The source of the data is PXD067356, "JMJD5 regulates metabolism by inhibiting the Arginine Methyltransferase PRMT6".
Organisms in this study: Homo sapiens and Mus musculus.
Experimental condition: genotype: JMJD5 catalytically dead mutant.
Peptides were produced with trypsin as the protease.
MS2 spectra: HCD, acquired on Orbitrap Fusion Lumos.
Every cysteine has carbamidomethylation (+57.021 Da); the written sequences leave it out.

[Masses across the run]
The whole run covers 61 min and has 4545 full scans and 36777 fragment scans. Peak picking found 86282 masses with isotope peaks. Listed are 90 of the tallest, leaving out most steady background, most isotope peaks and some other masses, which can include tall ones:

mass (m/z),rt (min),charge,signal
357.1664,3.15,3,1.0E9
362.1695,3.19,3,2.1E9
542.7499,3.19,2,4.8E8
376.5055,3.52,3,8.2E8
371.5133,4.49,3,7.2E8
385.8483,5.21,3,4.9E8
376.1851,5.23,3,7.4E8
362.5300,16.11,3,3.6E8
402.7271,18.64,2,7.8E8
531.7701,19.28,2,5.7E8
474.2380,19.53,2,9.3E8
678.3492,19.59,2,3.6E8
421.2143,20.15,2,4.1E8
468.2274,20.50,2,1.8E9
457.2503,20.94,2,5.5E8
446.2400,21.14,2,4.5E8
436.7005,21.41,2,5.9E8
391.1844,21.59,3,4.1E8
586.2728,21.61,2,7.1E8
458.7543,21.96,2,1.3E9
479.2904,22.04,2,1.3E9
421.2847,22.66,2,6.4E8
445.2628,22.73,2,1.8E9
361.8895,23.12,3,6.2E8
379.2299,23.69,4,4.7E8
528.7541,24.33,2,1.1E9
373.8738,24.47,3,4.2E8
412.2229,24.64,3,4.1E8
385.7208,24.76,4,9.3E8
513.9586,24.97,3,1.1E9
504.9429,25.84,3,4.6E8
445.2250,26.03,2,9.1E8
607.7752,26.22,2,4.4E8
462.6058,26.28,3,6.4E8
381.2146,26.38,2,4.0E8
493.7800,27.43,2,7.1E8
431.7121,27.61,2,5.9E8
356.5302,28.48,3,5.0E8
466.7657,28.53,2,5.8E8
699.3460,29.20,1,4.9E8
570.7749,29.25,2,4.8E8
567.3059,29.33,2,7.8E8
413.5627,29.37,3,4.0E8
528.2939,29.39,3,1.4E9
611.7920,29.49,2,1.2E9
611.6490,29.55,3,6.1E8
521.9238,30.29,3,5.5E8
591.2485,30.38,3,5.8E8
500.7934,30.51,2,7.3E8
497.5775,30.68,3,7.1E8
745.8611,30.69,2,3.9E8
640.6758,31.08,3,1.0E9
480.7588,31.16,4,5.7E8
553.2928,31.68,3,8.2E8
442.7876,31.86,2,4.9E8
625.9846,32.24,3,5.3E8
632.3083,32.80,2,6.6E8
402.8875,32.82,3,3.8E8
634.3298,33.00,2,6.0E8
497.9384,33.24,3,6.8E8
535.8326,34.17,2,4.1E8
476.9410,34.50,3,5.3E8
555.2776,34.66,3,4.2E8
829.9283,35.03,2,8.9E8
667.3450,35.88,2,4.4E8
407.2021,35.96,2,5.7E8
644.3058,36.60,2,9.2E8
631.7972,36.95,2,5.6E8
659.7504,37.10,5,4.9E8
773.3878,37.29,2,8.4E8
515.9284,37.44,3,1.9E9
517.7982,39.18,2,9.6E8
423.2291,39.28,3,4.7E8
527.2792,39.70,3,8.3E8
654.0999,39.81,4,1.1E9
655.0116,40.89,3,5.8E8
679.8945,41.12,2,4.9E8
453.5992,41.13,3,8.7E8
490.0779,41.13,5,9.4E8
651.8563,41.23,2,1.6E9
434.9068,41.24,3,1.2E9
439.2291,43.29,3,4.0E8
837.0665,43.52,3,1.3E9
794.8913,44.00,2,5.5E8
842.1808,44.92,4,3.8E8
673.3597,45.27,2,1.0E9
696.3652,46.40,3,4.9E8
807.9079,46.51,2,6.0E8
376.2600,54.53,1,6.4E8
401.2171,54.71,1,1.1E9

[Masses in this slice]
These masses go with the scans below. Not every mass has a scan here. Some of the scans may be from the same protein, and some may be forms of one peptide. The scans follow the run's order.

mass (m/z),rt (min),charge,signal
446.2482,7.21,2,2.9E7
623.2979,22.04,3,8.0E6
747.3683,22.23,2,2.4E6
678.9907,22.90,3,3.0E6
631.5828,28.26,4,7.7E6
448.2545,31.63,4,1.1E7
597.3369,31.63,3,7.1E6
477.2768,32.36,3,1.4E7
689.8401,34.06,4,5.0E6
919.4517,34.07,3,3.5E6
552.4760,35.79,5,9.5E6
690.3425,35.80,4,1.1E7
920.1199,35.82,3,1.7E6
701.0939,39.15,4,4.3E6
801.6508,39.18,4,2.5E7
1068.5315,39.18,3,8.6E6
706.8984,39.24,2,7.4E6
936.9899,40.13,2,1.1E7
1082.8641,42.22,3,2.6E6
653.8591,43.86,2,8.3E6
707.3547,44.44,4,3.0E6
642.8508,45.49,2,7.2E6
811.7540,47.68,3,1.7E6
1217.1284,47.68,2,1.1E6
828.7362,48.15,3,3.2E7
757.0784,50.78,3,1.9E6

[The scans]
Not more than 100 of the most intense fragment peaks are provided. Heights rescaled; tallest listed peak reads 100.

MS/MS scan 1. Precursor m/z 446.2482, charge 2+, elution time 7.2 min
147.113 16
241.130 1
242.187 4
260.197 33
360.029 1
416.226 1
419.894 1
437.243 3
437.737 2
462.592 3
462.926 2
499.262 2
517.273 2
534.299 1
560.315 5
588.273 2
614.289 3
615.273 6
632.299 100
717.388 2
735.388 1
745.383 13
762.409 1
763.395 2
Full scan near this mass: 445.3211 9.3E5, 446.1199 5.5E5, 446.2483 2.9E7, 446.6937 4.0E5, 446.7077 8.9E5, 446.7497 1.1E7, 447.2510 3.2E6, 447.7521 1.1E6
Matched peaks:
- 147.113: y1 +K
- 260.197: y2 +L
- 735.388: y7
- 416.226: b4
- 517.273: b5 +T
- 632.299: b6 +D
- 745.383: b7 +L
- 242.187: y2-H2O
- 241.130: b2-NH3
- 499.262: b5-H2O
- 614.289: b6-H2O
- 615.273: b6-NH3
- 717.388: a7
- 437.243: precursor-H2O²⁺
- 437.737: precursor-NH3²⁺
Possible identities:
1) RTASTDLK	0.99
Source protein: Rab11 family-interacting protein 1 (RAB11FIP1, Q6WKZ4)

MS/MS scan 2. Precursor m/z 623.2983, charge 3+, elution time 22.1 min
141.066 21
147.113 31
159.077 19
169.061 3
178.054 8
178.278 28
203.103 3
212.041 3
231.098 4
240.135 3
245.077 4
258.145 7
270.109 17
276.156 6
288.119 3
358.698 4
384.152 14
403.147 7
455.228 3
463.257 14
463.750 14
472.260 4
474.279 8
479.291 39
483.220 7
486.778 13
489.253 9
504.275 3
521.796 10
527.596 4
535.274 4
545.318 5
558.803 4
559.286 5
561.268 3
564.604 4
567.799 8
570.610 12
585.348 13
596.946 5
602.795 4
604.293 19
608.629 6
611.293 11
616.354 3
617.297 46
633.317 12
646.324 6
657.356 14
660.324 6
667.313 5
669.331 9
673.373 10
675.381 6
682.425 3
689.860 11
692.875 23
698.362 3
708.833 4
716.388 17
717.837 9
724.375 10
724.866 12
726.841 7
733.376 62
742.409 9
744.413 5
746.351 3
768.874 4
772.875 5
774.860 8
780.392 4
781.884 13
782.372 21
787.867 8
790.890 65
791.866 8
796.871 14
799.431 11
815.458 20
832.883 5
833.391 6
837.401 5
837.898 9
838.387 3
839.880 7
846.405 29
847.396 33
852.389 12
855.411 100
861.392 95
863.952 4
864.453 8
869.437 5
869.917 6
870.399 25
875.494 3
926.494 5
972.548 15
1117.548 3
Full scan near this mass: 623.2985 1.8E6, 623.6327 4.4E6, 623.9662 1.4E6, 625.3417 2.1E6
Matched peaks:
- 147.113: y1 +K
- 276.156: y2 +E
- 535.274: y5 +TGT
- 567.799: y10²⁺
- 633.317: y11²⁺ +M
- 689.860: y12²⁺ +L
- 733.376: y13²⁺ +S
- 790.890: y14²⁺ +D
- 527.596: y14³⁺
- 855.411: y15²⁺ +E
- 570.610: y15³⁺
- 604.293: y16³⁺ +T
- 159.077: b2 +GT
- 288.119: b3 +E
- 403.147: b4 +D
- 602.795: b11²⁺
- 667.313: b12²⁺ +E
- 717.837: b13²⁺ +T
- 746.351: b14²⁺ +G
- 796.871: b15²⁺ +T
- 861.392: b16²⁺ +E
- 258.145: y2-H2O
- 559.286: y10-NH3²⁺
- 724.375: y13-H2O²⁺
- 724.866: y13-NH3²⁺
- 781.884: y14-H2O²⁺
- 782.372: y14-NH3²⁺
- 846.405: y15-H2O²⁺
- 141.066: b2-H2O
- 270.109: b3-H2O
- 708.833: b13-H2O²⁺
- 787.867: b15-H2O²⁺
- 852.389: b16-H2O²⁺
- 617.297: precursor-H2O³⁺
- 203.103: internal-TE-CO
- 231.098: internal-TE
- 245.077: internal-ED
Possible identities:
1) GTEDSLMGRTRETGTEK	0.99
Source protein: Rab11 family-interacting protein 1 (RAB11FIP1, Q6WKZ4)

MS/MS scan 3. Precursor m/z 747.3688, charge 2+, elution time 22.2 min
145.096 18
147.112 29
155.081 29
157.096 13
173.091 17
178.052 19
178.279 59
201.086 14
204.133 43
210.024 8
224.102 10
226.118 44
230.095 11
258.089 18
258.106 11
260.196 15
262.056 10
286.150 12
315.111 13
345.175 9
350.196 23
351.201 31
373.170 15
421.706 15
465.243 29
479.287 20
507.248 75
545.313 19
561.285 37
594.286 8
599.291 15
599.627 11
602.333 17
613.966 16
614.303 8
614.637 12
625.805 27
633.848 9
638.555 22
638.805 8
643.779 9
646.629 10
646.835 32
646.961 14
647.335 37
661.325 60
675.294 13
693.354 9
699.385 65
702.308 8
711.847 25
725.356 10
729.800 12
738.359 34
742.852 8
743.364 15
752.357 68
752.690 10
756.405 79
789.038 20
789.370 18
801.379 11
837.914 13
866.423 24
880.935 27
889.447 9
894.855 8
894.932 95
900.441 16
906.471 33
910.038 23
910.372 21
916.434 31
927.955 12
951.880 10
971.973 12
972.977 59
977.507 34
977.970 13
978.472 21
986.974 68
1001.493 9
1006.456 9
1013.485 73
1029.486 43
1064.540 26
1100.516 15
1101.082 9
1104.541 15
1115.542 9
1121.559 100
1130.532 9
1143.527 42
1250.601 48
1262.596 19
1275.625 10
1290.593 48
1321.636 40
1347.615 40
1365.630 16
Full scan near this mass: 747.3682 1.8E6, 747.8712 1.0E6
Matched peaks:
- 147.112: y1 +K
- 204.133: y2 +G
- 351.201: y3 +F
- 465.243: y4 +N
- 594.286: y5 +E
- 693.354: y6 +V
- 906.471: y8 +GR
- 977.507: y9 +A
- 1064.540: y10 +S
- 1121.559: y11 +G
- 561.285: y11²⁺
- 1250.601: y12 +E
- 625.805: y12²⁺
- 1321.636: y13 +A
- 661.325: y13²⁺
- 711.847: y14²⁺ +T
- 173.091: b2 +AT
- 373.170: b4 +AE
- 801.379: b9
- 900.441: b10 +V
- 1029.486: b11 +E
- 1143.527: b12 +N
- 1290.593: b13 +F
- 1347.615: b14 +G
- 889.447: y8-NH3
- 1104.541: y11-NH3
- 155.081: b2-H2O
- 226.118: b3-H2O
- 145.096: a2
- 345.175: a4
- 1001.493: a11
- 1115.542: a12
- 1262.596: a13
- 738.359: precursor-H2O²⁺
- 258.106: internal-AEG
Possible identities:
1) ATAEGSAGRVENFGK	0.99
Source protein: Rab11 family-interacting protein 1 (RAB11FIP1, Q6WKZ4)

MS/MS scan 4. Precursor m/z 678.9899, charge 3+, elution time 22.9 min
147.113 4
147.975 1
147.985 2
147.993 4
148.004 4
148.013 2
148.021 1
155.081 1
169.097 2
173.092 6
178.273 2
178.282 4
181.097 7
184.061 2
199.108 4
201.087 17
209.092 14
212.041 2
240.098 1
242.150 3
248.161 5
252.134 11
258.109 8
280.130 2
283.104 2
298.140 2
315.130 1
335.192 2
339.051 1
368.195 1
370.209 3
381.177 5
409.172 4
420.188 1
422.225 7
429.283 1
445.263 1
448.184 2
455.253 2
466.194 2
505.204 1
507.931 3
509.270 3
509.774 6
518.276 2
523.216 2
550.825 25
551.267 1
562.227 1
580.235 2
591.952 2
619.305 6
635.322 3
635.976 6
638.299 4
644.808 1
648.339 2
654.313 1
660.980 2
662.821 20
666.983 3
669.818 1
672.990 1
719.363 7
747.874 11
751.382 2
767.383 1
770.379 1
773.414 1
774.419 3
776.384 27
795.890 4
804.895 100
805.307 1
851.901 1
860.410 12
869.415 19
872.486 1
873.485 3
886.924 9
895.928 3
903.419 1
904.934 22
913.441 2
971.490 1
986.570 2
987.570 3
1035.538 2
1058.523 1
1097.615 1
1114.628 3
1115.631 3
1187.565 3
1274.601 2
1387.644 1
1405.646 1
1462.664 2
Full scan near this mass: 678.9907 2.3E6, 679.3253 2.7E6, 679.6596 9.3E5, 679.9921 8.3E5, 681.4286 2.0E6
Matched peaks:
- 147.113: y1 +K
- 248.161: y2 +T
- 335.192: y3 +S
- 422.225: y4 +S
- 551.267: y5 +E
- 638.299: y6 +S
- 751.382: y7 +L
- 1035.538: y9 +RQ
- 518.276: y9²⁺
- 619.305: y11²⁺ +SD
- 662.821: y12²⁺ +S
- 719.363: y13²⁺ +L
- 747.874: y14²⁺ +G
- 776.384: y15²⁺ +G
- 804.895: y16²⁺ +G
- 869.415: y17²⁺ +E
- 904.934: y18²⁺ +A
- 635.976: y19³⁺ +P
- 298.140: b3 +EPA
- 509.270: y9-H2O²⁺
- 654.313: y12-NH3²⁺
- 767.383: y15-H2O²⁺
- 795.890: y16-H2O²⁺
- 860.410: y17-H2O²⁺
- 895.928: y18-H2O²⁺
- 209.092: b2-H2O
- 280.130: b3-H2O
- 409.172: b4-H2O
- 466.194: b5-H2O
- 523.216: b6-H2O
- 580.235: b7-H2O
- 199.108: a2
- 672.990: precursor-H2O³⁺
- 169.097: internal-PA
- 173.092: internal-AE-CO
- 201.087: internal-AE
- 240.098: internal-AEG-H2O
- 242.150: internal-QL
- 258.109: internal-AEG
- 315.130: internal-AEGG
Possible identities:
1) EPAEGGGLSSDRQLSESSTK	0.99
Source protein: Rab11 family-interacting protein 1 (RAB11FIP1, Q6WKZ4)

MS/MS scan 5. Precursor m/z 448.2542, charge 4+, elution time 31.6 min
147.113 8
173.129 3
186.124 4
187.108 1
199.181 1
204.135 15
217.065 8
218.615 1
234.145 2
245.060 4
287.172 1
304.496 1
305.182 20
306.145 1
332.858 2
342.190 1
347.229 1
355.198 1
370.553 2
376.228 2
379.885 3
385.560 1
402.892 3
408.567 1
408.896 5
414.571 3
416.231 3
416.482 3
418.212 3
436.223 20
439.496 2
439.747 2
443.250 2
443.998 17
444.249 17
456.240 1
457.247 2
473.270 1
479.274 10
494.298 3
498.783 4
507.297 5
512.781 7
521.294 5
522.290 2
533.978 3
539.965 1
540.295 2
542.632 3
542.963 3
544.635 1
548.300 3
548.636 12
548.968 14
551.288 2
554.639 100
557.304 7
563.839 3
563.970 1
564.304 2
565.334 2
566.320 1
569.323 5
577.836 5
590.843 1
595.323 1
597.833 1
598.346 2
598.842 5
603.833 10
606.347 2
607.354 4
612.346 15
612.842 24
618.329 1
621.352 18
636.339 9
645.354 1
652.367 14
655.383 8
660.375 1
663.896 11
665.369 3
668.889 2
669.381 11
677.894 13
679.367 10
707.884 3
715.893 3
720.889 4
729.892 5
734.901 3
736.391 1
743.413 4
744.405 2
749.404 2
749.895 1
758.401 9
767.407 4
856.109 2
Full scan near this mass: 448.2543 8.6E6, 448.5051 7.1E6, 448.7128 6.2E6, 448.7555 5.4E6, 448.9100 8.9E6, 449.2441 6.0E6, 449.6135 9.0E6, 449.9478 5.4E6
Matched peaks:
- 147.113: y1 +K
- 204.135: y2 +G
- 305.182: y3 +T
- 436.223: y4 +M
- 218.615: y4²⁺
- 636.339: y6 +SL
- 479.274: y13³⁺
- 522.290: y14³⁺ +E
- 554.639: y15³⁺ +P
- 416.231: y15⁴⁺
- 355.198: b3 +KPE
- 521.294: b9²⁺
- 577.836: b10²⁺ +L
- 385.560: b10³⁺
- 621.352: b11²⁺ +S
- 414.571: b11³⁺
- 677.894: b12²⁺ +L
- 743.413: b13²⁺ +M
- 548.636: b15³⁺ +TG
- 186.124: y2-H2O
- 187.108: y2-NH3
- 287.172: y3-H2O
- 418.212: y4-H2O
- 618.329: y6-H2O
- 456.240: b8-NH3²⁺
- 512.781: b9-NH3²⁺
- 569.323: b10-NH3²⁺
- 612.346: b11-H2O²⁺
- 612.842: b11-NH3²⁺
- 668.889: b12-H2O²⁺
- 669.381: b12-NH3²⁺
- 734.901: b13-NH3²⁺
- 443.998: precursor-NH3⁴⁺
- 416.482: y15⁴⁺ 13C
- 444.249: precursor-NH3⁴⁺ 13C
- 548.968: b15³⁺ 13C
Possible identities:
1) KPESRRSSLLSLMTGK	0.99
Source protein: Rab11 family-interacting protein 1 (RAB11FIP1, Q6WKZ4)

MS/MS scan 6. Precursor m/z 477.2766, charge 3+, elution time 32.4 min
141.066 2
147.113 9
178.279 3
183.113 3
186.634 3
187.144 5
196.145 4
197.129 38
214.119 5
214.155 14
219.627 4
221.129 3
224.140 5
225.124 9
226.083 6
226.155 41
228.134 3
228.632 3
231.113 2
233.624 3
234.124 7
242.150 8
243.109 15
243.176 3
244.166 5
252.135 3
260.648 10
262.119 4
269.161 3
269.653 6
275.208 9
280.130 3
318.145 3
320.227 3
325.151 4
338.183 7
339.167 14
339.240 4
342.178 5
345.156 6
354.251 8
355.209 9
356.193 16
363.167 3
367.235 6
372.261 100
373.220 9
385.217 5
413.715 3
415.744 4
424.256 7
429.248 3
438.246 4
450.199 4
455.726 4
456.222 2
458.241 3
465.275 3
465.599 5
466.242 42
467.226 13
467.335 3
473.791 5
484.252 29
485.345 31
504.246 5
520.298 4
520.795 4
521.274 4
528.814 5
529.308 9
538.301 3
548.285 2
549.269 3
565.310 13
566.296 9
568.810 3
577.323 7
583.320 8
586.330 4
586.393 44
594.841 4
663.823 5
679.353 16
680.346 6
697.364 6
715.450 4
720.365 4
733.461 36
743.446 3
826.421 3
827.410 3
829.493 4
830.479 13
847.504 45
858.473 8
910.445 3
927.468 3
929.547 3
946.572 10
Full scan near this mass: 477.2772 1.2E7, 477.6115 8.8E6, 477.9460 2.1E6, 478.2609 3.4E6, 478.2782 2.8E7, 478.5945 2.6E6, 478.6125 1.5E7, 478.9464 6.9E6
Matched peaks:
- 147.113: y1 +K
- 275.208: y2 +K
- 372.261: y3 +P
- 186.634: y3²⁺
- 485.345: y4 +L
- 243.176: y4²⁺
- 586.393: y5 +T
- 733.461: y6 +F
- 367.235: y6²⁺
- 847.504: y7 +N
- 424.256: y7²⁺
- 946.572: y8 +V
- 473.791: y8²⁺
- 594.841: y10²⁺ +NQ
- 242.150: b2 +QL
- 356.193: b3 +N
- 484.252: b4 +Q
- 583.320: b5 +V
- 697.364: b6 +N
- 354.251: y3-H2O
- 467.335: y4-H2O
- 715.450: y6-H2O
- 829.493: y7-H2O
- 830.479: y7-NH3
- 415.744: y7-NH3²⁺
- 929.547: y8-NH3
- 465.275: y8-NH3²⁺
- 528.814: y9-H2O²⁺
- 529.308: y9-NH3²⁺
- 586.330: y10-NH3²⁺
- 224.140: b2-H2O
- 225.124: b2-NH3
- 338.183: b3-H2O
- 339.167: b3-NH3
- 466.242: b4-H2O
- 467.226: b4-NH3
- 565.310: b5-H2O
- 566.296: b5-NH3
- 679.353: b6-H2O
- 826.421: b7-H2O
- 827.410: b7-NH3
- 927.468: b8-H2O
- 214.155: a2
- 214.119: internal-VN
- 226.155: internal-PK
- 228.134: internal-LN
- 234.124: internal-NF-CO
- 243.109: internal-NQ
- 262.119: internal-NF
- 339.240: internal-LPK
- 342.178: internal-NQV
- 345.156: internal-NFT-H2O
- 363.167: internal-NFT
- 456.222: internal-NQVN
Possible identities:
1) QLNQVNFTLPKK	0.99
Source protein: Rab11 family-interacting protein 1 (RAB11FIP1, Q6WKZ4)

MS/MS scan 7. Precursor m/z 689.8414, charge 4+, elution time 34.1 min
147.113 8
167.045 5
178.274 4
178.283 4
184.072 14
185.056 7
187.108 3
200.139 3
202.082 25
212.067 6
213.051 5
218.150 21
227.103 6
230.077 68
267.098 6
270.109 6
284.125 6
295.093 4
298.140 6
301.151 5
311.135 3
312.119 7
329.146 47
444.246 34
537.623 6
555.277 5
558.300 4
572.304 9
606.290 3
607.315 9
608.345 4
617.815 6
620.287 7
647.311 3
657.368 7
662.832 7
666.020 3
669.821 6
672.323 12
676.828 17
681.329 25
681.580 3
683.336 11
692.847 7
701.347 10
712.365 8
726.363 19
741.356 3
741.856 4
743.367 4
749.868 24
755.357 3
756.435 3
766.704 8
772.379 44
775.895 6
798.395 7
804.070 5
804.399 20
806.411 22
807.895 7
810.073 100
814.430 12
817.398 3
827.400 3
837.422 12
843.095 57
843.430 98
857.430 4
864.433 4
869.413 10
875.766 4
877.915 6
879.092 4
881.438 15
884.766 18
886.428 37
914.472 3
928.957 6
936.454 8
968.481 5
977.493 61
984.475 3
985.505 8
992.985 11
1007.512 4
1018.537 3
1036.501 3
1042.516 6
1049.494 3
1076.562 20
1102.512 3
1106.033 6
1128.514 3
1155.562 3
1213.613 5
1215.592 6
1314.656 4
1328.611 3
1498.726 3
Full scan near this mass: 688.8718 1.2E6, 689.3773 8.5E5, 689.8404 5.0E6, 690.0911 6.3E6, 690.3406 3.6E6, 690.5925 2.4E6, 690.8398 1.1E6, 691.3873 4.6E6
Matched peaks:
- 147.113: y1 +K
- 218.150: y2 +A
- 444.246: y4 +PE
- 572.304: y5 +Q
- 701.347: y6 +E
- 814.430: y7 +L
- 977.493: y8 +Y
- 1076.562: y9 +V
- 1213.613: y10 +H
- 607.315: y10²⁺
- 692.847: y12²⁺ +GN
- 1498.726: y13 +N
- 749.868: y13²⁺
- 806.411: y14²⁺ +I
- 992.985: y17²⁺ +NVC
- 1036.501: y18²⁺ +S
- 743.367: y19³⁺ +R
- 810.073: y21³⁺ +LS
- 843.095: y22³⁺ +V
- 881.438: y23³⁺ +D
- 230.077: b2 +ND
- 329.146: b3 +V
- 985.505: b9
- 200.139: y2-H2O
- 555.277: y5-NH3
- 683.336: y6-H2O
- 741.356: y13-NH3²⁺
- 877.915: y15-NH3²⁺
- 984.475: y17-NH3²⁺
- 1106.033: y19-NH3²⁺
- 212.067: b2-H2O
- 213.051: b2-NH3
- 311.135: b3-H2O
- 312.119: b3-NH3
- 869.413: b8-NH3
- 968.481: b9-NH3
- 1128.514: b10-NH3
- 202.082: a2
- 301.151: a3
- 227.103: internal-PE
- 298.140: internal-PEA
- 741.856: y13-NH3²⁺ 13C
- 843.430: y22³⁺ 13C
Possible identities:
1) NDVLSRSNVCINGNHVYLEQPEAK	0.99
Source protein: Rab11 family-interacting protein 1 (RAB11FIP1, Q6WKZ4)

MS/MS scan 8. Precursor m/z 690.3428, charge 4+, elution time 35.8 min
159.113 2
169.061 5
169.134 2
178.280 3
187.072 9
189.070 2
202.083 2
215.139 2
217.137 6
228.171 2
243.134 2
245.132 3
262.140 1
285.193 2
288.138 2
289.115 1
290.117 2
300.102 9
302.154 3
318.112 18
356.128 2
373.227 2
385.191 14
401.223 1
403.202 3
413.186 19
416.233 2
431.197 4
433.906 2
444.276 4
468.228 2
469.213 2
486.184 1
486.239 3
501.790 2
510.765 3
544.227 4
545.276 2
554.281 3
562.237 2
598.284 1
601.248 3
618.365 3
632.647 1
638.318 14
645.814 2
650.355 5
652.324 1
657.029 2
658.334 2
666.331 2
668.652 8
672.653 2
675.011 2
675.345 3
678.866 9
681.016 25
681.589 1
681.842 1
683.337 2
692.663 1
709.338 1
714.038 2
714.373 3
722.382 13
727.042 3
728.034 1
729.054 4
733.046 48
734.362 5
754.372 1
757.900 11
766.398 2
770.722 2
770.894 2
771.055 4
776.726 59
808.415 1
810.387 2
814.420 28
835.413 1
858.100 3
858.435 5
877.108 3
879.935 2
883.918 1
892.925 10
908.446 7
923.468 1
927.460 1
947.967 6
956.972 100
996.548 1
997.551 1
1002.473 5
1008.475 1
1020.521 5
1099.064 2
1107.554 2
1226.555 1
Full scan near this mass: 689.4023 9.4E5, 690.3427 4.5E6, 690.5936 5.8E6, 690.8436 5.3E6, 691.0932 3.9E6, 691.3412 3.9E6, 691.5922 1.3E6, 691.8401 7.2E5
Matched peaks:
- 444.276: y7²⁺
- 501.790: y8²⁺ +D
- 650.355: y11²⁺ +PAE
- 433.906: y11³⁺
- 678.866: y12²⁺ +G
- 722.382: y13²⁺ +S
- 757.900: y14²⁺ +A
- 879.935: y16²⁺ +ED
- 908.446: y17²⁺ +G
- 956.972: y18²⁺ +P
- 638.318: y18³⁺
- 681.016: y19³⁺ +K
- 714.038: y20³⁺ +V
- 1099.064: y21²⁺ +G
- 733.046: y21³⁺
- 776.726: y22³⁺ +M
- 814.420: y23³⁺ +L
- 858.100: y24³⁺ +M
- 877.108: y25³⁺ +G
- 187.072: b2 +EG
- 318.112: b3 +M
- 431.197: b4 +L
- 562.237: b5 +M
- 947.967: y18-H2O²⁺
- 169.061: b2-H2O
- 300.102: b3-H2O
- 413.186: b4-H2O
- 544.227: b5-H2O
- 601.248: b6-H2O
- 1226.555: b12-H2O
- 290.117: a3
- 403.202: a4
- 189.070: internal-GM
- 217.137: internal-ML-CO
- 228.171: internal-VK
- 245.132: internal-ML
- 285.193: internal-GVK
- 288.138: internal-MGV
- 302.154: internal-GML
- 401.223: internal-LMGV
- 416.233: internal-MGVK
- 714.373: y20³⁺ 13C
- 858.435: y24³⁺ 13C
Possible identities:
1) EGMLMGVKPGEDASGPAEDLVRRSEK	0.99
Source protein: Rab11 family-interacting protein 1 (RAB11FIP1, Q6WKZ4)

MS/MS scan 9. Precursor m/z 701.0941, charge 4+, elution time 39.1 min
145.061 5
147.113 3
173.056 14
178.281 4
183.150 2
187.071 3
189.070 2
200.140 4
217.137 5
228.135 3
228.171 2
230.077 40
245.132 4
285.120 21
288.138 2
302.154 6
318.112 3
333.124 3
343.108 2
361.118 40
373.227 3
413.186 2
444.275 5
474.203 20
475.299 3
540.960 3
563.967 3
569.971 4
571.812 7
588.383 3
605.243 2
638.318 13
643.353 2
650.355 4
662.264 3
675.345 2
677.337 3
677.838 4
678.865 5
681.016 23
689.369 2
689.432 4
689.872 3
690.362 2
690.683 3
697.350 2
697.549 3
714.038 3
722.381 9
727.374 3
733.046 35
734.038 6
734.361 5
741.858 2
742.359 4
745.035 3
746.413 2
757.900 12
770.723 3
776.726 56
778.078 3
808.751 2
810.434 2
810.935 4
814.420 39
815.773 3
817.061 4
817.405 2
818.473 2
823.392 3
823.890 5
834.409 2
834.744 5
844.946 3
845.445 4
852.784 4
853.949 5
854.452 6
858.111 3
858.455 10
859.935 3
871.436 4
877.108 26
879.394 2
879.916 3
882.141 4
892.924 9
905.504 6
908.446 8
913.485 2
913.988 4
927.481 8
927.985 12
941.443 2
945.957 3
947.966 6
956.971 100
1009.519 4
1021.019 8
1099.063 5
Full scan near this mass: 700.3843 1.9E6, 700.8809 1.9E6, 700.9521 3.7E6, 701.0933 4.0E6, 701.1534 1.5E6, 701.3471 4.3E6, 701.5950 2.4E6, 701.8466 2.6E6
Against scan 8, this peptide measures about 43.01 Da heavier. The peaks in common include that scan's y18³⁺, y19³⁺, y20³⁺, y21²⁺, y21³⁺, y22³⁺, y23³⁺ and y25³⁺. Moved by the same mass: that scan's b2 to 230.077, b3 to 361.118, b4 to 474.203, b5 to 605.243.
Matched peaks:
- 147.113: y1 +K
- 444.275: y7²⁺
- 650.355: y11²⁺
- 678.865: y12²⁺ +G
- 722.381: y13²⁺ +S
- 757.900: y14²⁺ +A
- 908.446: y17²⁺ +GED
- 956.971: y18²⁺ +P
- 638.318: y18³⁺
- 1021.019: y19²⁺ +K
- 681.016: y19³⁺
- 714.038: y20³⁺ +V
- 1099.063: y21²⁺ +G
- 733.046: y21³⁺
- 776.726: y22³⁺ +M
- 814.420: y23³⁺ +L
- 877.108: y25³⁺ +GM
- 173.056: b1 +[Carbamyl]-E
- 230.077: b2 +G
- 361.118: b3 +M
- 474.203: b4 +L
- 605.243: b5 +M
- 662.264: b6 +G
- 947.966: y18-H2O²⁺
- 343.108: b3-H2O
- 145.061: a1
- 333.124: a3
- 187.071: internal-GE
- 189.070: internal-GM
- 217.137: internal-ML-CO
- 228.171: internal-VK
- 245.132: internal-ML
- 288.138: internal-MGV
- 302.154: internal-GML
Possible identities:
1) [Carbamyl]-EGMLMGVKPGEDASGPAEDLVRRSEK	0.90
Source protein: Rab11 family-interacting protein 1 (RAB11FIP1, Q6WKZ4)

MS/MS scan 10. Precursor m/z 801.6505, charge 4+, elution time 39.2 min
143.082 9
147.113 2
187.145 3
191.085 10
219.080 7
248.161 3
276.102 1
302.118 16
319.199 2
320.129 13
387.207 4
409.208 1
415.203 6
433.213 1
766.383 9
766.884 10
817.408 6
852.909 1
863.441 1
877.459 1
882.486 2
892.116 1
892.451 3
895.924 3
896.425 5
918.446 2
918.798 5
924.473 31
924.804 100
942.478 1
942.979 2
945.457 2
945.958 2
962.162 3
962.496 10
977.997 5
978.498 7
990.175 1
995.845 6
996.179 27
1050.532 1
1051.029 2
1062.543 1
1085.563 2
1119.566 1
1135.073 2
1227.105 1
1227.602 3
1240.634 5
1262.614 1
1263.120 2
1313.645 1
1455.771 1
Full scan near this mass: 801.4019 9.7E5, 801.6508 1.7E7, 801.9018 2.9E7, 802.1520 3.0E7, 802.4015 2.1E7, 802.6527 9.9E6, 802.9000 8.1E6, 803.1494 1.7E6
Matched peaks:
- 147.113: y1 +K
- 248.161: y2 +T
- 319.199: y3 +A
- 817.408: y8
- 409.208: y8²⁺
- 766.383: y14²⁺
- 895.924: y17²⁺ +SGD
- 945.457: y18²⁺ +V
- 1050.532: y20²⁺ +PL
- 892.116: y25³⁺
- 924.473: y26³⁺ +P
- 962.162: y27³⁺ +L
- 995.845: y28³⁺ +T
- 219.080: b2 +SM
- 320.129: b3 +T
- 433.213: b4 +L
- 302.118: b3-H2O
- 415.203: b4-H2O
- 918.446: b8-H2O
- 191.085: a2
- 766.884: y14²⁺ 13C
- 896.425: y17²⁺ 13C
- 924.804: y26³⁺ 13C
- 945.958: y18²⁺ 13C
- 1051.029: y20²⁺ 13C
Possible identities:
1) SMTLPSYRPAPLVSGDLRENMAPANSEATK	0.90
Source protein: Rab11 family-interacting protein 1 (RAB11FIP1, Q6WKZ4)

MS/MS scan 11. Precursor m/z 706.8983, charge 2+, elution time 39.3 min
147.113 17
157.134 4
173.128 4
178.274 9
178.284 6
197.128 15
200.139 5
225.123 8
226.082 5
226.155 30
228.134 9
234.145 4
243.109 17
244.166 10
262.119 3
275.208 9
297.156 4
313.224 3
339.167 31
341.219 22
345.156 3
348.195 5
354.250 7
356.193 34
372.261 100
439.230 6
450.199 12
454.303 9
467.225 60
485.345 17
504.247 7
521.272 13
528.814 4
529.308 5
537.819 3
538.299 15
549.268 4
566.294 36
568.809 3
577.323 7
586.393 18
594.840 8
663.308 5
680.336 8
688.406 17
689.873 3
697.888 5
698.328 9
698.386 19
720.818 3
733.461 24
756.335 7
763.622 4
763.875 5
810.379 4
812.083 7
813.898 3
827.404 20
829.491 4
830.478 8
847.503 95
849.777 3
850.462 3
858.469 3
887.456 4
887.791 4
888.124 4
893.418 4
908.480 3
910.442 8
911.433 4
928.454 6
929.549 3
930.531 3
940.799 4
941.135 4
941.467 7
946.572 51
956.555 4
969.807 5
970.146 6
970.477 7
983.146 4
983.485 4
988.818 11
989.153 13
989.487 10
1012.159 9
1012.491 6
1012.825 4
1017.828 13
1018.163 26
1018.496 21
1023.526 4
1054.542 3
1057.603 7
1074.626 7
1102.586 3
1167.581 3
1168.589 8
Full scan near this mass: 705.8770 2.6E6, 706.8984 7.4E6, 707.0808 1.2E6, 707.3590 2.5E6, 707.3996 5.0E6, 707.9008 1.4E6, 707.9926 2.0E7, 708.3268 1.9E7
Relative to scan 6, the neutral mass is about 17.03 Da lighter. The peaks in common include that scan's y2, y3, y4, y5, y6, y7, y8 and y10²⁺. Shifted by that mass: that scan's b2 to 225.123, b3 to 339.167, b4 to 467.225, b5 to 566.294, b6 to 680.336.
Matched peaks:
- 147.113: y1 +K
- 275.208: y2 +K
- 372.261: y3 +P
- 485.345: y4 +L
- 586.393: y5 +T
- 733.461: y6 +F
- 847.503: y7 +N
- 946.572: y8 +V
- 1074.626: y9 +Q
- 537.819: y9²⁺
- 594.840: y10²⁺ +N
- 225.123: b2 +[Gln->pyro-Glu]-QL
- 339.167: b3 +N
- 467.225: b4 +Q
- 566.294: b5 +V
- 680.336: b6 +N
- 827.404: b7 +F
- 928.454: b8 +T
- 354.250: y3-H2O
- 829.491: y7-H2O
- 830.478: y7-NH3
- 929.549: y8-NH3
- 1057.603: y9-NH3
- 528.814: y9-H2O²⁺
- 529.308: y9-NH3²⁺
- 450.199: b4-NH3
- 549.268: b5-NH3
- 663.308: b6-NH3
- 810.379: b7-NH3
- 910.442: b8-H2O
- 911.433: b8-NH3
- 1023.526: b9-H2O
- 197.128: a2
- 439.230: a4
- 538.299: a5
- 697.888: precursor-H2O²⁺
- 698.386: precursor-NH3²⁺
- 200.139: internal-LN-CO
- 226.155: internal-PK
- 228.134: internal-LN
- 243.109: internal-NQ
- 262.119: internal-NF
- 356.193: internal-LNQ
Possible identities:
1) [Gln->pyro-Glu]-QLNQVNFTLPKK	0.99
Source protein: Rab11 family-interacting protein 1 (RAB11FIP1, Q6WKZ4)

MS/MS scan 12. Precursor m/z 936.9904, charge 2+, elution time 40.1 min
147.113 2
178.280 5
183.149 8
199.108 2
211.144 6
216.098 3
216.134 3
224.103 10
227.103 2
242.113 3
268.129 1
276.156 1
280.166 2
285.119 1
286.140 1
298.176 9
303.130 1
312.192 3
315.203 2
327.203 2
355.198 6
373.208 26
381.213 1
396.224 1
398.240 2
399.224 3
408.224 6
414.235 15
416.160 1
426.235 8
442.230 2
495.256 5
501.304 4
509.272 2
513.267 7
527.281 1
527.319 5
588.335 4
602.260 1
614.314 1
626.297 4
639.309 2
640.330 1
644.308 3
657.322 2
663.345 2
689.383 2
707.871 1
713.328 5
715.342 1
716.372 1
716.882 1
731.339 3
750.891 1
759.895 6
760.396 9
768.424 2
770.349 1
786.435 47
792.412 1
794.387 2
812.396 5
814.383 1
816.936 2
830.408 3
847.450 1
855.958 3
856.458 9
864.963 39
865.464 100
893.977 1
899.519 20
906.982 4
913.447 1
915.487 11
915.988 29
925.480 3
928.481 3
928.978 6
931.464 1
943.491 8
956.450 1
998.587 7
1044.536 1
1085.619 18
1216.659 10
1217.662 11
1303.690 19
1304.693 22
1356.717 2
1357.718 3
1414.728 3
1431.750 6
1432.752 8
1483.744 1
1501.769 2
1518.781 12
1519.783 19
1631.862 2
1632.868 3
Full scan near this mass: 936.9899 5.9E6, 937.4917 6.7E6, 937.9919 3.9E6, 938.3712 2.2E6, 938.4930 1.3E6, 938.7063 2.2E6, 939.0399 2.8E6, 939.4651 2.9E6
Matched peaks:
- 147.113: y1 +K
- 276.156: y2 +E
- 373.208: y3 +P
- 501.304: y4 +K
- 588.335: y5 +S
- 689.383: y6 +T
- 786.435: y7 +P
- 899.519: y8 +L
- 998.587: y9 +V
- 1085.619: y10 +S
- 1216.659: y11 +M
- 1303.690: y12 +S
- 1431.750: y13 +Q
- 716.372: y13²⁺
- 1518.781: y14 +S
- 759.895: y14²⁺
- 1631.862: y15 +L
- 864.963: y16²⁺ +P
- 242.113: b2 +[Carbamyl]-TP
- 355.198: b3 +L
- 442.230: b4 +S
- 657.322: b6 +QS
- 750.891: b14²⁺
- 768.424: y7-H2O
- 1414.728: y13-NH3
- 707.871: y13-NH3²⁺
- 1501.769: y14-NH3
- 855.958: y16-H2O²⁺
- 856.458: y16-NH3²⁺
- 224.103: b2-H2O
- 639.309: b6-H2O
- 770.349: b7-H2O
- 956.450: b9-H2O
- 1483.744: b14-NH3
- 327.203: a3
- 414.235: a4
- 928.481: precursor-NH3²⁺
- 183.149: internal-PL-CO
- 199.108: internal-PT
- 211.144: internal-PL
- 216.098: internal-SQ
- 216.134: internal-SK
- 227.103: internal-PE
- 268.129: internal-PTS-H2O
- 280.166: internal-PLS-H2O
- 285.119: internal-SQS-H2O
- 286.140: internal-PTS
- 298.176: internal-PLS
- 303.130: internal-SQS
- 312.192: internal-LPT
- 399.224: internal-LPTS
- 426.235: internal-PLSQ
- 513.267: internal-PLSQS
- 640.330: internal-PTSKPE
- 644.308: internal-PLSQSM
- 760.396: y14²⁺ 13C
- 928.978: precursor-NH3²⁺ 13C
- 1217.662: y11 13C
- 1304.693: y12 13C
- 1432.752: y13 13C
- 1519.783: y14 13C
- 1632.868: y15 13C
Possible identities:
1) [Carbamyl]-TPLSQSMSVLPTSKPEK	0.90
Source protein: Rab11 family-interacting protein 1 (RAB11FIP1, Q6WKZ4)

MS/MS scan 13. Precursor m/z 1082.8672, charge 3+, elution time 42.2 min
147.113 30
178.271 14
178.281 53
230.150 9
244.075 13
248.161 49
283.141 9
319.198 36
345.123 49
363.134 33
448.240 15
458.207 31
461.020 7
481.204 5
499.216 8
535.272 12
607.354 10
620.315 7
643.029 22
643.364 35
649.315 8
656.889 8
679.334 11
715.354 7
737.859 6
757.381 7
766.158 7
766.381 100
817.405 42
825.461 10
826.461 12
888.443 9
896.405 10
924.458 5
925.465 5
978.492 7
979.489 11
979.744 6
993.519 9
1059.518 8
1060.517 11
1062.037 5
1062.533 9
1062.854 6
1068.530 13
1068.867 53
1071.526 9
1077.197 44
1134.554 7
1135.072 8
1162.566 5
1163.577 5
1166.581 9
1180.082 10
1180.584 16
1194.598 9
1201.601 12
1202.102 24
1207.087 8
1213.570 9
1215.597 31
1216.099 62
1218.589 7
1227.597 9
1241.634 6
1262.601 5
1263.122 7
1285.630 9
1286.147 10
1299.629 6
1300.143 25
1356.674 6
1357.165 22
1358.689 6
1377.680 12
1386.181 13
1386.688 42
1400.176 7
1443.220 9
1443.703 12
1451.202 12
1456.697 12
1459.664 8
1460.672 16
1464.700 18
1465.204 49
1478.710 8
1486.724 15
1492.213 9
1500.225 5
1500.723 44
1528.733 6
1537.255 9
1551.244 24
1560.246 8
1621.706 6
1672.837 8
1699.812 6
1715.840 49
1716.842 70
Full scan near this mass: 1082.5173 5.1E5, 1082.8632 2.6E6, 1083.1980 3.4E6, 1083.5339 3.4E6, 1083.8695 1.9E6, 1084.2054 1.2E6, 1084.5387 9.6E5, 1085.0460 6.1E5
Matched peaks:
- 147.113: y1 +K
- 248.161: y2 +T
- 319.198: y3 +A
- 448.240: y4 +E
- 535.272: y5 +S
- 649.315: y6 +N
- 817.405: y8 +PA
- 888.443: y9 +A
- 766.381: y14²⁺
- 1386.181: y26²⁺
- 363.134: b3 +[Carbamyl]-SMT
- 1715.840: b16
- 1180.082: b21²⁺
- 1215.597: b22²⁺ +A
- 1356.674: b25²⁺ +PAN
- 1400.176: b26²⁺ +S
- 1464.700: b27²⁺ +E
- 1500.225: b28²⁺ +A
- 230.150: y2-H2O
- 757.381: y14-H2O²⁺
- 1285.630: y24-NH3²⁺
- 1377.680: y26-NH3²⁺
- 244.075: b2-H2O
- 345.123: b3-H2O
- 458.207: b4-H2O
- 1207.087: b22-NH3²⁺
- 1077.197: precursor-NH3³⁺
- 283.141: internal-PAN
- 499.216: internal-PANSE
- 1180.584: b21²⁺ 13C
- 1216.099: b22²⁺ 13C
- 1465.204: b27²⁺ 13C
- 1716.842: b16 13C
Possible identities:
1) [Carbamyl]-SMTLPSYRPAPLVSGDLRENMAPANSEATK	0.40
2) none of these	0.60
Source protein: Rab11 family-interacting protein 1 (RAB11FIP1, Q6WKZ4), if the peptide is right

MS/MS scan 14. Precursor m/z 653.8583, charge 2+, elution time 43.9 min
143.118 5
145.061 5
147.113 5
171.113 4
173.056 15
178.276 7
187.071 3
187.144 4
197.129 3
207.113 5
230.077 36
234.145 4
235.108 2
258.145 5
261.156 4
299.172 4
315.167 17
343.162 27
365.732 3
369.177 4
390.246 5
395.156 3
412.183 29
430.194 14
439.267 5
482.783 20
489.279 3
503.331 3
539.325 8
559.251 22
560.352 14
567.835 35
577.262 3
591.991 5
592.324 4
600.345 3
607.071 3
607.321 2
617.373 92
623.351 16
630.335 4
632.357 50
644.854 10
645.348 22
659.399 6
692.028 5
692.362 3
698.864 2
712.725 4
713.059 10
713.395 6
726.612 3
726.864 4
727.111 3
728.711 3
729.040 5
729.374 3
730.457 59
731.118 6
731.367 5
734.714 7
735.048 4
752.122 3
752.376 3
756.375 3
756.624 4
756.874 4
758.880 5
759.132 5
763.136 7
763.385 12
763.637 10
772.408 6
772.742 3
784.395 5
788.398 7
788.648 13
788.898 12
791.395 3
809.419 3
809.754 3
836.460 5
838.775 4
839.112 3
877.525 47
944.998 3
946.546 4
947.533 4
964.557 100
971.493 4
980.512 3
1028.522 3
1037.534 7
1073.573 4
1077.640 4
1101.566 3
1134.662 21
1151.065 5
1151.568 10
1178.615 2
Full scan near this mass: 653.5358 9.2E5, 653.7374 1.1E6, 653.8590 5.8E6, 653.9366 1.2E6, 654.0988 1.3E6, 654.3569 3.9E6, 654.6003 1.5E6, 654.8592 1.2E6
Matched peaks:
- 147.113: y1 +K
- 234.145: y2 +S
- 390.246: y3 +R
- 503.331: y4 +L
- 560.352: y5 +G
- 617.373: y6 +G
- 730.457: y7 +L
- 365.732: y7²⁺
- 877.525: y8 +F
- 439.267: y8²⁺
- 964.557: y9 +S
- 482.783: y9²⁺
- 1077.640: y10 +L
- 539.325: y10²⁺
- 1134.662: y11 +G
- 567.835: y11²⁺
- 173.056: b1 +[Carbamyl]-E
- 230.077: b2 +G
- 343.162: b3 +L
- 430.194: b4 +S
- 577.262: b5 +F
- 1073.573: b10
- 600.345: y6-NH3
- 946.546: y9-H2O
- 947.533: y9-NH3
- 412.183: b4-H2O
- 559.251: b5-H2O
- 145.061: a1
- 315.167: a3
- 644.854: precursor-H2O²⁺
- 645.348: precursor-NH3²⁺
- 143.118: internal-GL-CO
- 171.113: internal-GL
- 207.113: internal-SF-CO
- 235.108: internal-SF
- 258.145: internal-GLS
Possible identities:
1) [Carbamyl]-EGLSFLGGLRSK	0.90
Source protein: Rab11 family-interacting protein 1 (RAB11FIP1, Q6WKZ4)

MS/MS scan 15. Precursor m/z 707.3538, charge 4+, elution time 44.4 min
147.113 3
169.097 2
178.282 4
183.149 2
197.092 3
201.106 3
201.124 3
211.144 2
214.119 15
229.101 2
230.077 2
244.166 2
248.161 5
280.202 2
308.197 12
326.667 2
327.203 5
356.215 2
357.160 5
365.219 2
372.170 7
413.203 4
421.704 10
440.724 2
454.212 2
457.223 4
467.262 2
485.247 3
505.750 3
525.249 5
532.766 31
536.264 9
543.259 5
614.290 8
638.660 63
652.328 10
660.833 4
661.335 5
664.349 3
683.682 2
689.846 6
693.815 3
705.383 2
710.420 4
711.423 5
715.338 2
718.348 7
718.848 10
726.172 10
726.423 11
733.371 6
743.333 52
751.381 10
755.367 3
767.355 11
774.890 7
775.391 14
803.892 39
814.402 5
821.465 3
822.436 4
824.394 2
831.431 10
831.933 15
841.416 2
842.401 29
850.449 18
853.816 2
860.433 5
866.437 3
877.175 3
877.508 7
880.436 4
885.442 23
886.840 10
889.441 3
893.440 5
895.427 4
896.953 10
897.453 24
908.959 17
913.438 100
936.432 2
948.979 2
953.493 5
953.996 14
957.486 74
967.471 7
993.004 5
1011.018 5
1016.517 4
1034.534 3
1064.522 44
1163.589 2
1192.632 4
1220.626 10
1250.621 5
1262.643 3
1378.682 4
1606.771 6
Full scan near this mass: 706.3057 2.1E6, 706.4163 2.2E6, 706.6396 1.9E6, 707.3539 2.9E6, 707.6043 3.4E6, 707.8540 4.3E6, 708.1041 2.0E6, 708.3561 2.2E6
Matched peaks:
- 147.113: y1 +K
- 652.328: y5
- 326.667: y5²⁺
- 767.355: y6 +D
- 880.436: y7 +I
- 440.724: y7²⁺
- 967.471: y8 +S
- 1064.522: y9 +P
- 532.766: y9²⁺
- 1163.589: y10 +V
- 1250.621: y11 +S
- 661.335: y12²⁺ +A
- 1378.682: y13 +G
- 689.846: y13²⁺
- 755.367: y14²⁺ +M
- 1606.771: y15 +P
- 803.892: y15²⁺
- 536.264: y15³⁺
- 860.433: y16²⁺ +L
- 908.959: y17²⁺ +P
- 957.486: y18²⁺ +P
- 638.660: y18³⁺
- 993.004: y19²⁺ +A
- 485.247: b5
- 614.290: b6 +E
- 743.333: b7 +E
- 372.170: b7²⁺
- 842.401: b8 +V
- 421.704: b8²⁺
- 913.438: b9 +A
- 457.223: b9²⁺
- 505.750: b10²⁺ +P
- 1220.626: b12 +PL
- 948.979: y18-NH3²⁺
- 824.394: b8-H2O
- 895.427: b9-H2O
- 715.338: a7
- 814.402: a8
- 885.442: a9
- 1192.632: a12
- 169.097: internal-AP
- 183.149: internal-PL-CO
- 201.106: internal-PM-CO
- 201.124: internal-SI
- 211.144: internal-PL
- 229.101: internal-PM
- 308.197: internal-PPL
- 357.160: internal-PMGA
- 365.219: internal-VAPP
- 413.203: internal-PSID
- 543.259: internal-PMGASV
Possible identities:
1) ARDAAEEVAPPLPMGASVPSIDSMMRK	0.99
Source protein: Rab11 family-interacting protein 1 (RAB11FIP1, Q6WKZ4)

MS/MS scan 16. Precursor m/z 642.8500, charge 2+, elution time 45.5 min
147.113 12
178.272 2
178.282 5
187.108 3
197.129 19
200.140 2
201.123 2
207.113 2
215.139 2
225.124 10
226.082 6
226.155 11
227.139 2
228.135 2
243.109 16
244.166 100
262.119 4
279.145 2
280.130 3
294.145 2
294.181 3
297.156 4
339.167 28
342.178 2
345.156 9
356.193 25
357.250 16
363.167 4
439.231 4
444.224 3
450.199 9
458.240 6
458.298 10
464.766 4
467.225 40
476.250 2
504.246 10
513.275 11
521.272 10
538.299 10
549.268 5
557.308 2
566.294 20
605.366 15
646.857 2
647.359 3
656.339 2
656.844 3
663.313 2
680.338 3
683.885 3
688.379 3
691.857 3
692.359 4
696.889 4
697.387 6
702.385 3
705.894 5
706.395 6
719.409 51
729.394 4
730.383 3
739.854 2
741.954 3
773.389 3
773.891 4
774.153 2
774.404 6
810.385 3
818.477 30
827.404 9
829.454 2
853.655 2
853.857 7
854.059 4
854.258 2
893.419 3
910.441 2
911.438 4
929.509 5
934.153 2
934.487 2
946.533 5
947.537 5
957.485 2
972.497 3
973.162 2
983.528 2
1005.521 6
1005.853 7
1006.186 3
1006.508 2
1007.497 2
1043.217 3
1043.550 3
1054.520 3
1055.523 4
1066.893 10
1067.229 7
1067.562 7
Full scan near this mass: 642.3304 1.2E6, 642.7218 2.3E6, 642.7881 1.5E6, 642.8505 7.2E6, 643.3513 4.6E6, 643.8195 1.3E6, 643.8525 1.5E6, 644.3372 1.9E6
Compared with scan 11, this peptide measures about 128.10 Da lighter. Recurring here: that scan's b2, b3, b4, b5, b6, b7 and y1. Moved by the same mass: scan 11's y3 to 244.166 (y2 here), y4 to 357.250 (y3 here), y5 to 458.298 (y4 here), y6 to 605.366 (y5 here), y7 to 719.409 (y6 here).
Matched peaks:
- 147.113: y1 +K
- 244.166: y2 +P
- 357.250: y3 +L
- 458.298: y4 +T
- 605.366: y5 +F
- 719.409: y6 +N
- 818.477: y7 +V
- 946.533: y8 +Q
- 225.124: b2 +[Gln->pyro-Glu]-QL
- 339.167: b3 +N
- 467.225: b4 +Q
- 566.294: b5 +V
- 680.338: b6 +N
- 827.404: b7 +F
- 226.155: y2-H2O
- 227.139: y2-NH3
- 294.181: y5-H2O²⁺
- 702.385: y6-NH3
- 929.509: y8-NH3
- 464.766: y8-H2O²⁺
- 1043.550: y9-NH3
- 207.113: b2-H2O
- 450.199: b4-NH3
- 549.268: b5-NH3
- 663.313: b6-NH3
- 810.385: b7-NH3
- 910.441: b8-H2O
- 197.129: a2
- 439.231: a4
- 538.299: a5
- 200.140: internal-LN-CO
- 215.139: internal-TL
- 228.135: internal-LN
- 243.109: internal-NQ
- 262.119: internal-NF
- 342.178: internal-NQV
- 345.156: internal-NFT-H2O
- 356.193: internal-LNQ
- 363.167: internal-NFT
- 476.250: internal-NFTL
- 947.537: y8 13C
Possible identities:
1) [Gln->pyro-Glu]-QLNQVNFTLPK	0.99
Source protein: Rab11 family-interacting protein 1 (RAB11FIP1, Q6WKZ4)

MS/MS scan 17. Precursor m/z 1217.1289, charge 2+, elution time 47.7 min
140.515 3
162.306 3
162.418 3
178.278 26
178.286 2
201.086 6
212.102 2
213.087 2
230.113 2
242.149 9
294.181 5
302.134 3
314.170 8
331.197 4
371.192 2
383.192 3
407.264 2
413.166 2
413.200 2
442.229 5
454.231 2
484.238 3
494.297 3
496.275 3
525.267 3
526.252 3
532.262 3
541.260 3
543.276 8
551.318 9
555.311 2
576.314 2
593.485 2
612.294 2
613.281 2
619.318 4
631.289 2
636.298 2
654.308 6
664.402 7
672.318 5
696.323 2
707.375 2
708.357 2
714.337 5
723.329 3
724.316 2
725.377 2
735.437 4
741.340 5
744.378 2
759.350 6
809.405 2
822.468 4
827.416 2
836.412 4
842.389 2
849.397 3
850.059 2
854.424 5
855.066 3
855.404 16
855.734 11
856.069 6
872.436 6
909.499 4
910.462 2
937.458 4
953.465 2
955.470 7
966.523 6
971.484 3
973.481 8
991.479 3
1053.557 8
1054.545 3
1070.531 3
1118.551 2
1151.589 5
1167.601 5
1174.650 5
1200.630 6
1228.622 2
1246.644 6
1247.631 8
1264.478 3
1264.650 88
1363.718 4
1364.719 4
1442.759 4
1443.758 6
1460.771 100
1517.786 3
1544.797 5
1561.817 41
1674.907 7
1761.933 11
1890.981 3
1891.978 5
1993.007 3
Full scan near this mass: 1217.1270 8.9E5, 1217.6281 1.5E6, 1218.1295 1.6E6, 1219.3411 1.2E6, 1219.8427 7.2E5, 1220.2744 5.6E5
Matched peaks:
- 294.181: y2 +FK
- 407.264: y3 +L
- 494.297: y4 +S
- 551.318: y5 +G
- 664.402: y6 +L
- 735.437: y7 +A
- 822.468: y8 +S
- 909.499: y9 +S
- 966.523: y10 +G
- 1053.557: y11 +S
- 1167.601: y12 +N
- 1264.650: y13 +P
- 1363.718: y14 +V
- 1460.771: y15 +P
- 1561.817: y16 +T
- 1674.907: y17 +L
- 1761.933: y18 +S
- 1890.981: y19 +E
- 201.086: b2 +AE
- 314.170: b3 +L
- 442.229: b4 +Q
- 543.276: b5 +T
- 672.318: b6 +E
- 759.350: b7 +S
- 872.436: b8 +L
- 973.481: b9 +T
- 1070.531: b10 +P
- 1246.644: y13-H2O
- 1247.631: y13-NH3
- 1442.759: y15-H2O
- 1544.797: y16-NH3
- 525.267: b5-H2O
- 526.252: b5-NH3
- 654.308: b6-H2O
- 741.340: b7-H2O
- 854.424: b8-H2O
- 855.404: b8-NH3
- 955.470: b9-H2O
- 1151.589: b11-H2O
- 212.102: internal-PN
- 230.113: internal-QT
- 242.149: internal-LQ
- 371.192: internal-ELQ
- 1364.719: y14 13C
- 1443.758: y15-H2O 13C
- 1891.978: y19 13C
Possible identities:
1) AELQTESLTPVPNSGSSALGSLFK	0.99
Source protein: Rab11 family-interacting protein 1 (RAB11FIP1, Q6WKZ4)

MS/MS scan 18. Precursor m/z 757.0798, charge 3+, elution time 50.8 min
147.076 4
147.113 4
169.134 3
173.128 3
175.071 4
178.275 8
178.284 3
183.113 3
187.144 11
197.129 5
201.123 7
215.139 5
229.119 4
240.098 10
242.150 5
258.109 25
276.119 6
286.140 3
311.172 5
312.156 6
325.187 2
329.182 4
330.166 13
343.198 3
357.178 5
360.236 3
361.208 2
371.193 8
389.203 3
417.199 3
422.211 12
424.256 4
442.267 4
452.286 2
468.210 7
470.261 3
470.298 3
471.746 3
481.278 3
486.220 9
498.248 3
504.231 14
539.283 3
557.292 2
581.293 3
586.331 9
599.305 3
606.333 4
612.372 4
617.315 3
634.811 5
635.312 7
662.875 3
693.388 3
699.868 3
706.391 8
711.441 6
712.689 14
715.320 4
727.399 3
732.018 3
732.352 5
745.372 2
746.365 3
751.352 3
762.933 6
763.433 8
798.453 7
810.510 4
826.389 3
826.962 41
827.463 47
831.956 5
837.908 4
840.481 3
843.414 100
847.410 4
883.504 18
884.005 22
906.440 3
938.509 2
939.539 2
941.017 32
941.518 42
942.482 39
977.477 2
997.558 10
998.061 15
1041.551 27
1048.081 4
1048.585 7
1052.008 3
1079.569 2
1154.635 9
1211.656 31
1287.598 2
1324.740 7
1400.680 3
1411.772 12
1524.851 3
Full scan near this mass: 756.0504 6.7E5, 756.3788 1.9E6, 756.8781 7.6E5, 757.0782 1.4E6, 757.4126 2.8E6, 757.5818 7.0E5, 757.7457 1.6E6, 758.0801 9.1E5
Matched peaks:
- 147.113: y1 +K
- 360.236: y3 +RG
- 586.331: y5 +PE
- 746.365: y6 +C
- 843.414: y7 +P
- 422.211: y7²⁺
- 942.482: y8 +V
- 471.746: y8²⁺
- 1041.551: y9 +V
- 1154.635: y10 +L
- 1211.656: y11 +G
- 606.333: y11²⁺
- 1324.740: y12 +L
- 662.875: y12²⁺
- 1411.772: y13 +S
- 706.391: y13²⁺
- 1524.851: y14 +L
- 762.933: y14²⁺
- 798.453: y15²⁺ +A
- 826.962: y16²⁺ +G
- 883.504: y17²⁺ +I
- 941.017: y18²⁺ +D
- 997.558: y19²⁺ +L
- 1048.081: y20²⁺ +T
- 175.071: b2 +SS
- 276.119: b3 +T
- 389.203: b4 +L
- 504.231: b5 +D
- 617.315: b6 +I
- 745.372: b8 +GA
- 826.389: y7-NH3
- 258.109: b3-H2O
- 371.193: b4-H2O
- 486.220: b5-H2O
- 599.305: b6-H2O
- 147.076: a2
- 361.208: a4
- 169.134: internal-VP-CO
- 173.128: internal-LS-CO
- 183.113: internal-LS-H2O
- 187.144: internal-TL-CO
- 197.129: internal-VP
- 201.123: internal-LS
- 215.139: internal-TL
- 229.119: internal-LD
- 242.150: internal-IGA
- 286.140: internal-DIG
- 312.156: internal-TLD-H2O
- 329.182: internal-GALS
- 330.166: internal-TLD
- 357.178: internal-DIGA
- 417.199: internal-STLD
- 763.433: y14²⁺ 13C
- 827.463: y16²⁺ 13C
- 884.005: y17²⁺ 13C
- 941.518: y18²⁺ 13C
- 998.061: y19²⁺ 13C
- 1048.585: y20²⁺ 13C
Possible identities:
1) SSTLDIGALSLGLVVPCPERGK	0.99
Source protein: Rab11 family-interacting protein 1 (RAB11FIP1, Q6WKZ4)

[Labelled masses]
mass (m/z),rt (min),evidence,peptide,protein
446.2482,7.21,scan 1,RTASTDLK,RAB11FIP1
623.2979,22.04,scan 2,GTEDSLMGRTRETGTEK,RAB11FIP1
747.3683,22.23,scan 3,ATAEGSAGRVENFGK,RAB11FIP1
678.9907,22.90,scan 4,EPAEGGGLSSDRQLSESSTK,RAB11FIP1
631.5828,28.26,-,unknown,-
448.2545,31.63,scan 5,KPESRRSSLLSLMTGK,RAB11FIP1
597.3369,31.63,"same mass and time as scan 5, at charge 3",KPESRRSSLLSLMTGK,RAB11FIP1
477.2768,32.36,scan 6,QLNQVNFTLPKK,RAB11FIP1
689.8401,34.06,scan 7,NDVLSRSNVCINGNHVYLEQPEAK,RAB11FIP1
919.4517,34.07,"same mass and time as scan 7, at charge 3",NDVLSRSNVCINGNHVYLEQPEAK,RAB11FIP1
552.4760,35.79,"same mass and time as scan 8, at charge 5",EGMLMGVKPGEDASGPAEDLVRRSEK,RAB11FIP1
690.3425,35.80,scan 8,EGMLMGVKPGEDASGPAEDLVRRSEK,RAB11FIP1
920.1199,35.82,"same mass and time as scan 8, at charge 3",EGMLMGVKPGEDASGPAEDLVRRSEK,RAB11FIP1
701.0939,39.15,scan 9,[Carbamyl]-EGMLMGVKPGEDASGPAEDLVRRSEK,RAB11FIP1
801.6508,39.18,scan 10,SMTLPSYRPAPLVSGDLRENMAPANSEATK,RAB11FIP1
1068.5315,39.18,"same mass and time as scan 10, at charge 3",SMTLPSYRPAPLVSGDLRENMAPANSEATK,RAB11FIP1
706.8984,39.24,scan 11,[Gln->pyro-Glu]-QLNQVNFTLPKK,RAB11FIP1
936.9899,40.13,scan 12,[Carbamyl]-TPLSQSMSVLPTSKPEK,RAB11FIP1
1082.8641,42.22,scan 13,[Carbamyl]-SMTLPSYRPAPLVSGDLRENMAPANSEATK (only a guess),"RAB11FIP1, if the peptide is right"
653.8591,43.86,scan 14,[Carbamyl]-EGLSFLGGLRSK,RAB11FIP1
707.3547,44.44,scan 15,ARDAAEEVAPPLPMGASVPSIDSMMRK,RAB11FIP1
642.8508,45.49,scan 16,[Gln->pyro-Glu]-QLNQVNFTLPK,RAB11FIP1
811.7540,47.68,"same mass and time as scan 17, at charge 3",AELQTESLTPVPNSGSSALGSLFK,RAB11FIP1
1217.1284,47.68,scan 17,AELQTESLTPVPNSGSSALGSLFK,RAB11FIP1
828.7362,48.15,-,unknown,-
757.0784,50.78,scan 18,SSTLDIGALSLGLVVPCPERGK,RAB11FIP1

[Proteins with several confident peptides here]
- Scans 1, 2, 3, 4, 5, 6, 7, 8, 9, 10, 11, 12, 14, 15, 16, 17 and 18: 15 peptides of Rab11 family-interacting protein 1 (RAB11FIP1, Q6WKZ4). These scans cover residues 229-245, 277-332, 368-387, 392-421, 428-443, 464-489, 634-657, 666-682, 764-790, 991-1012 and 1130-1144 of its 1283 residues. Scan 13 may belong here too.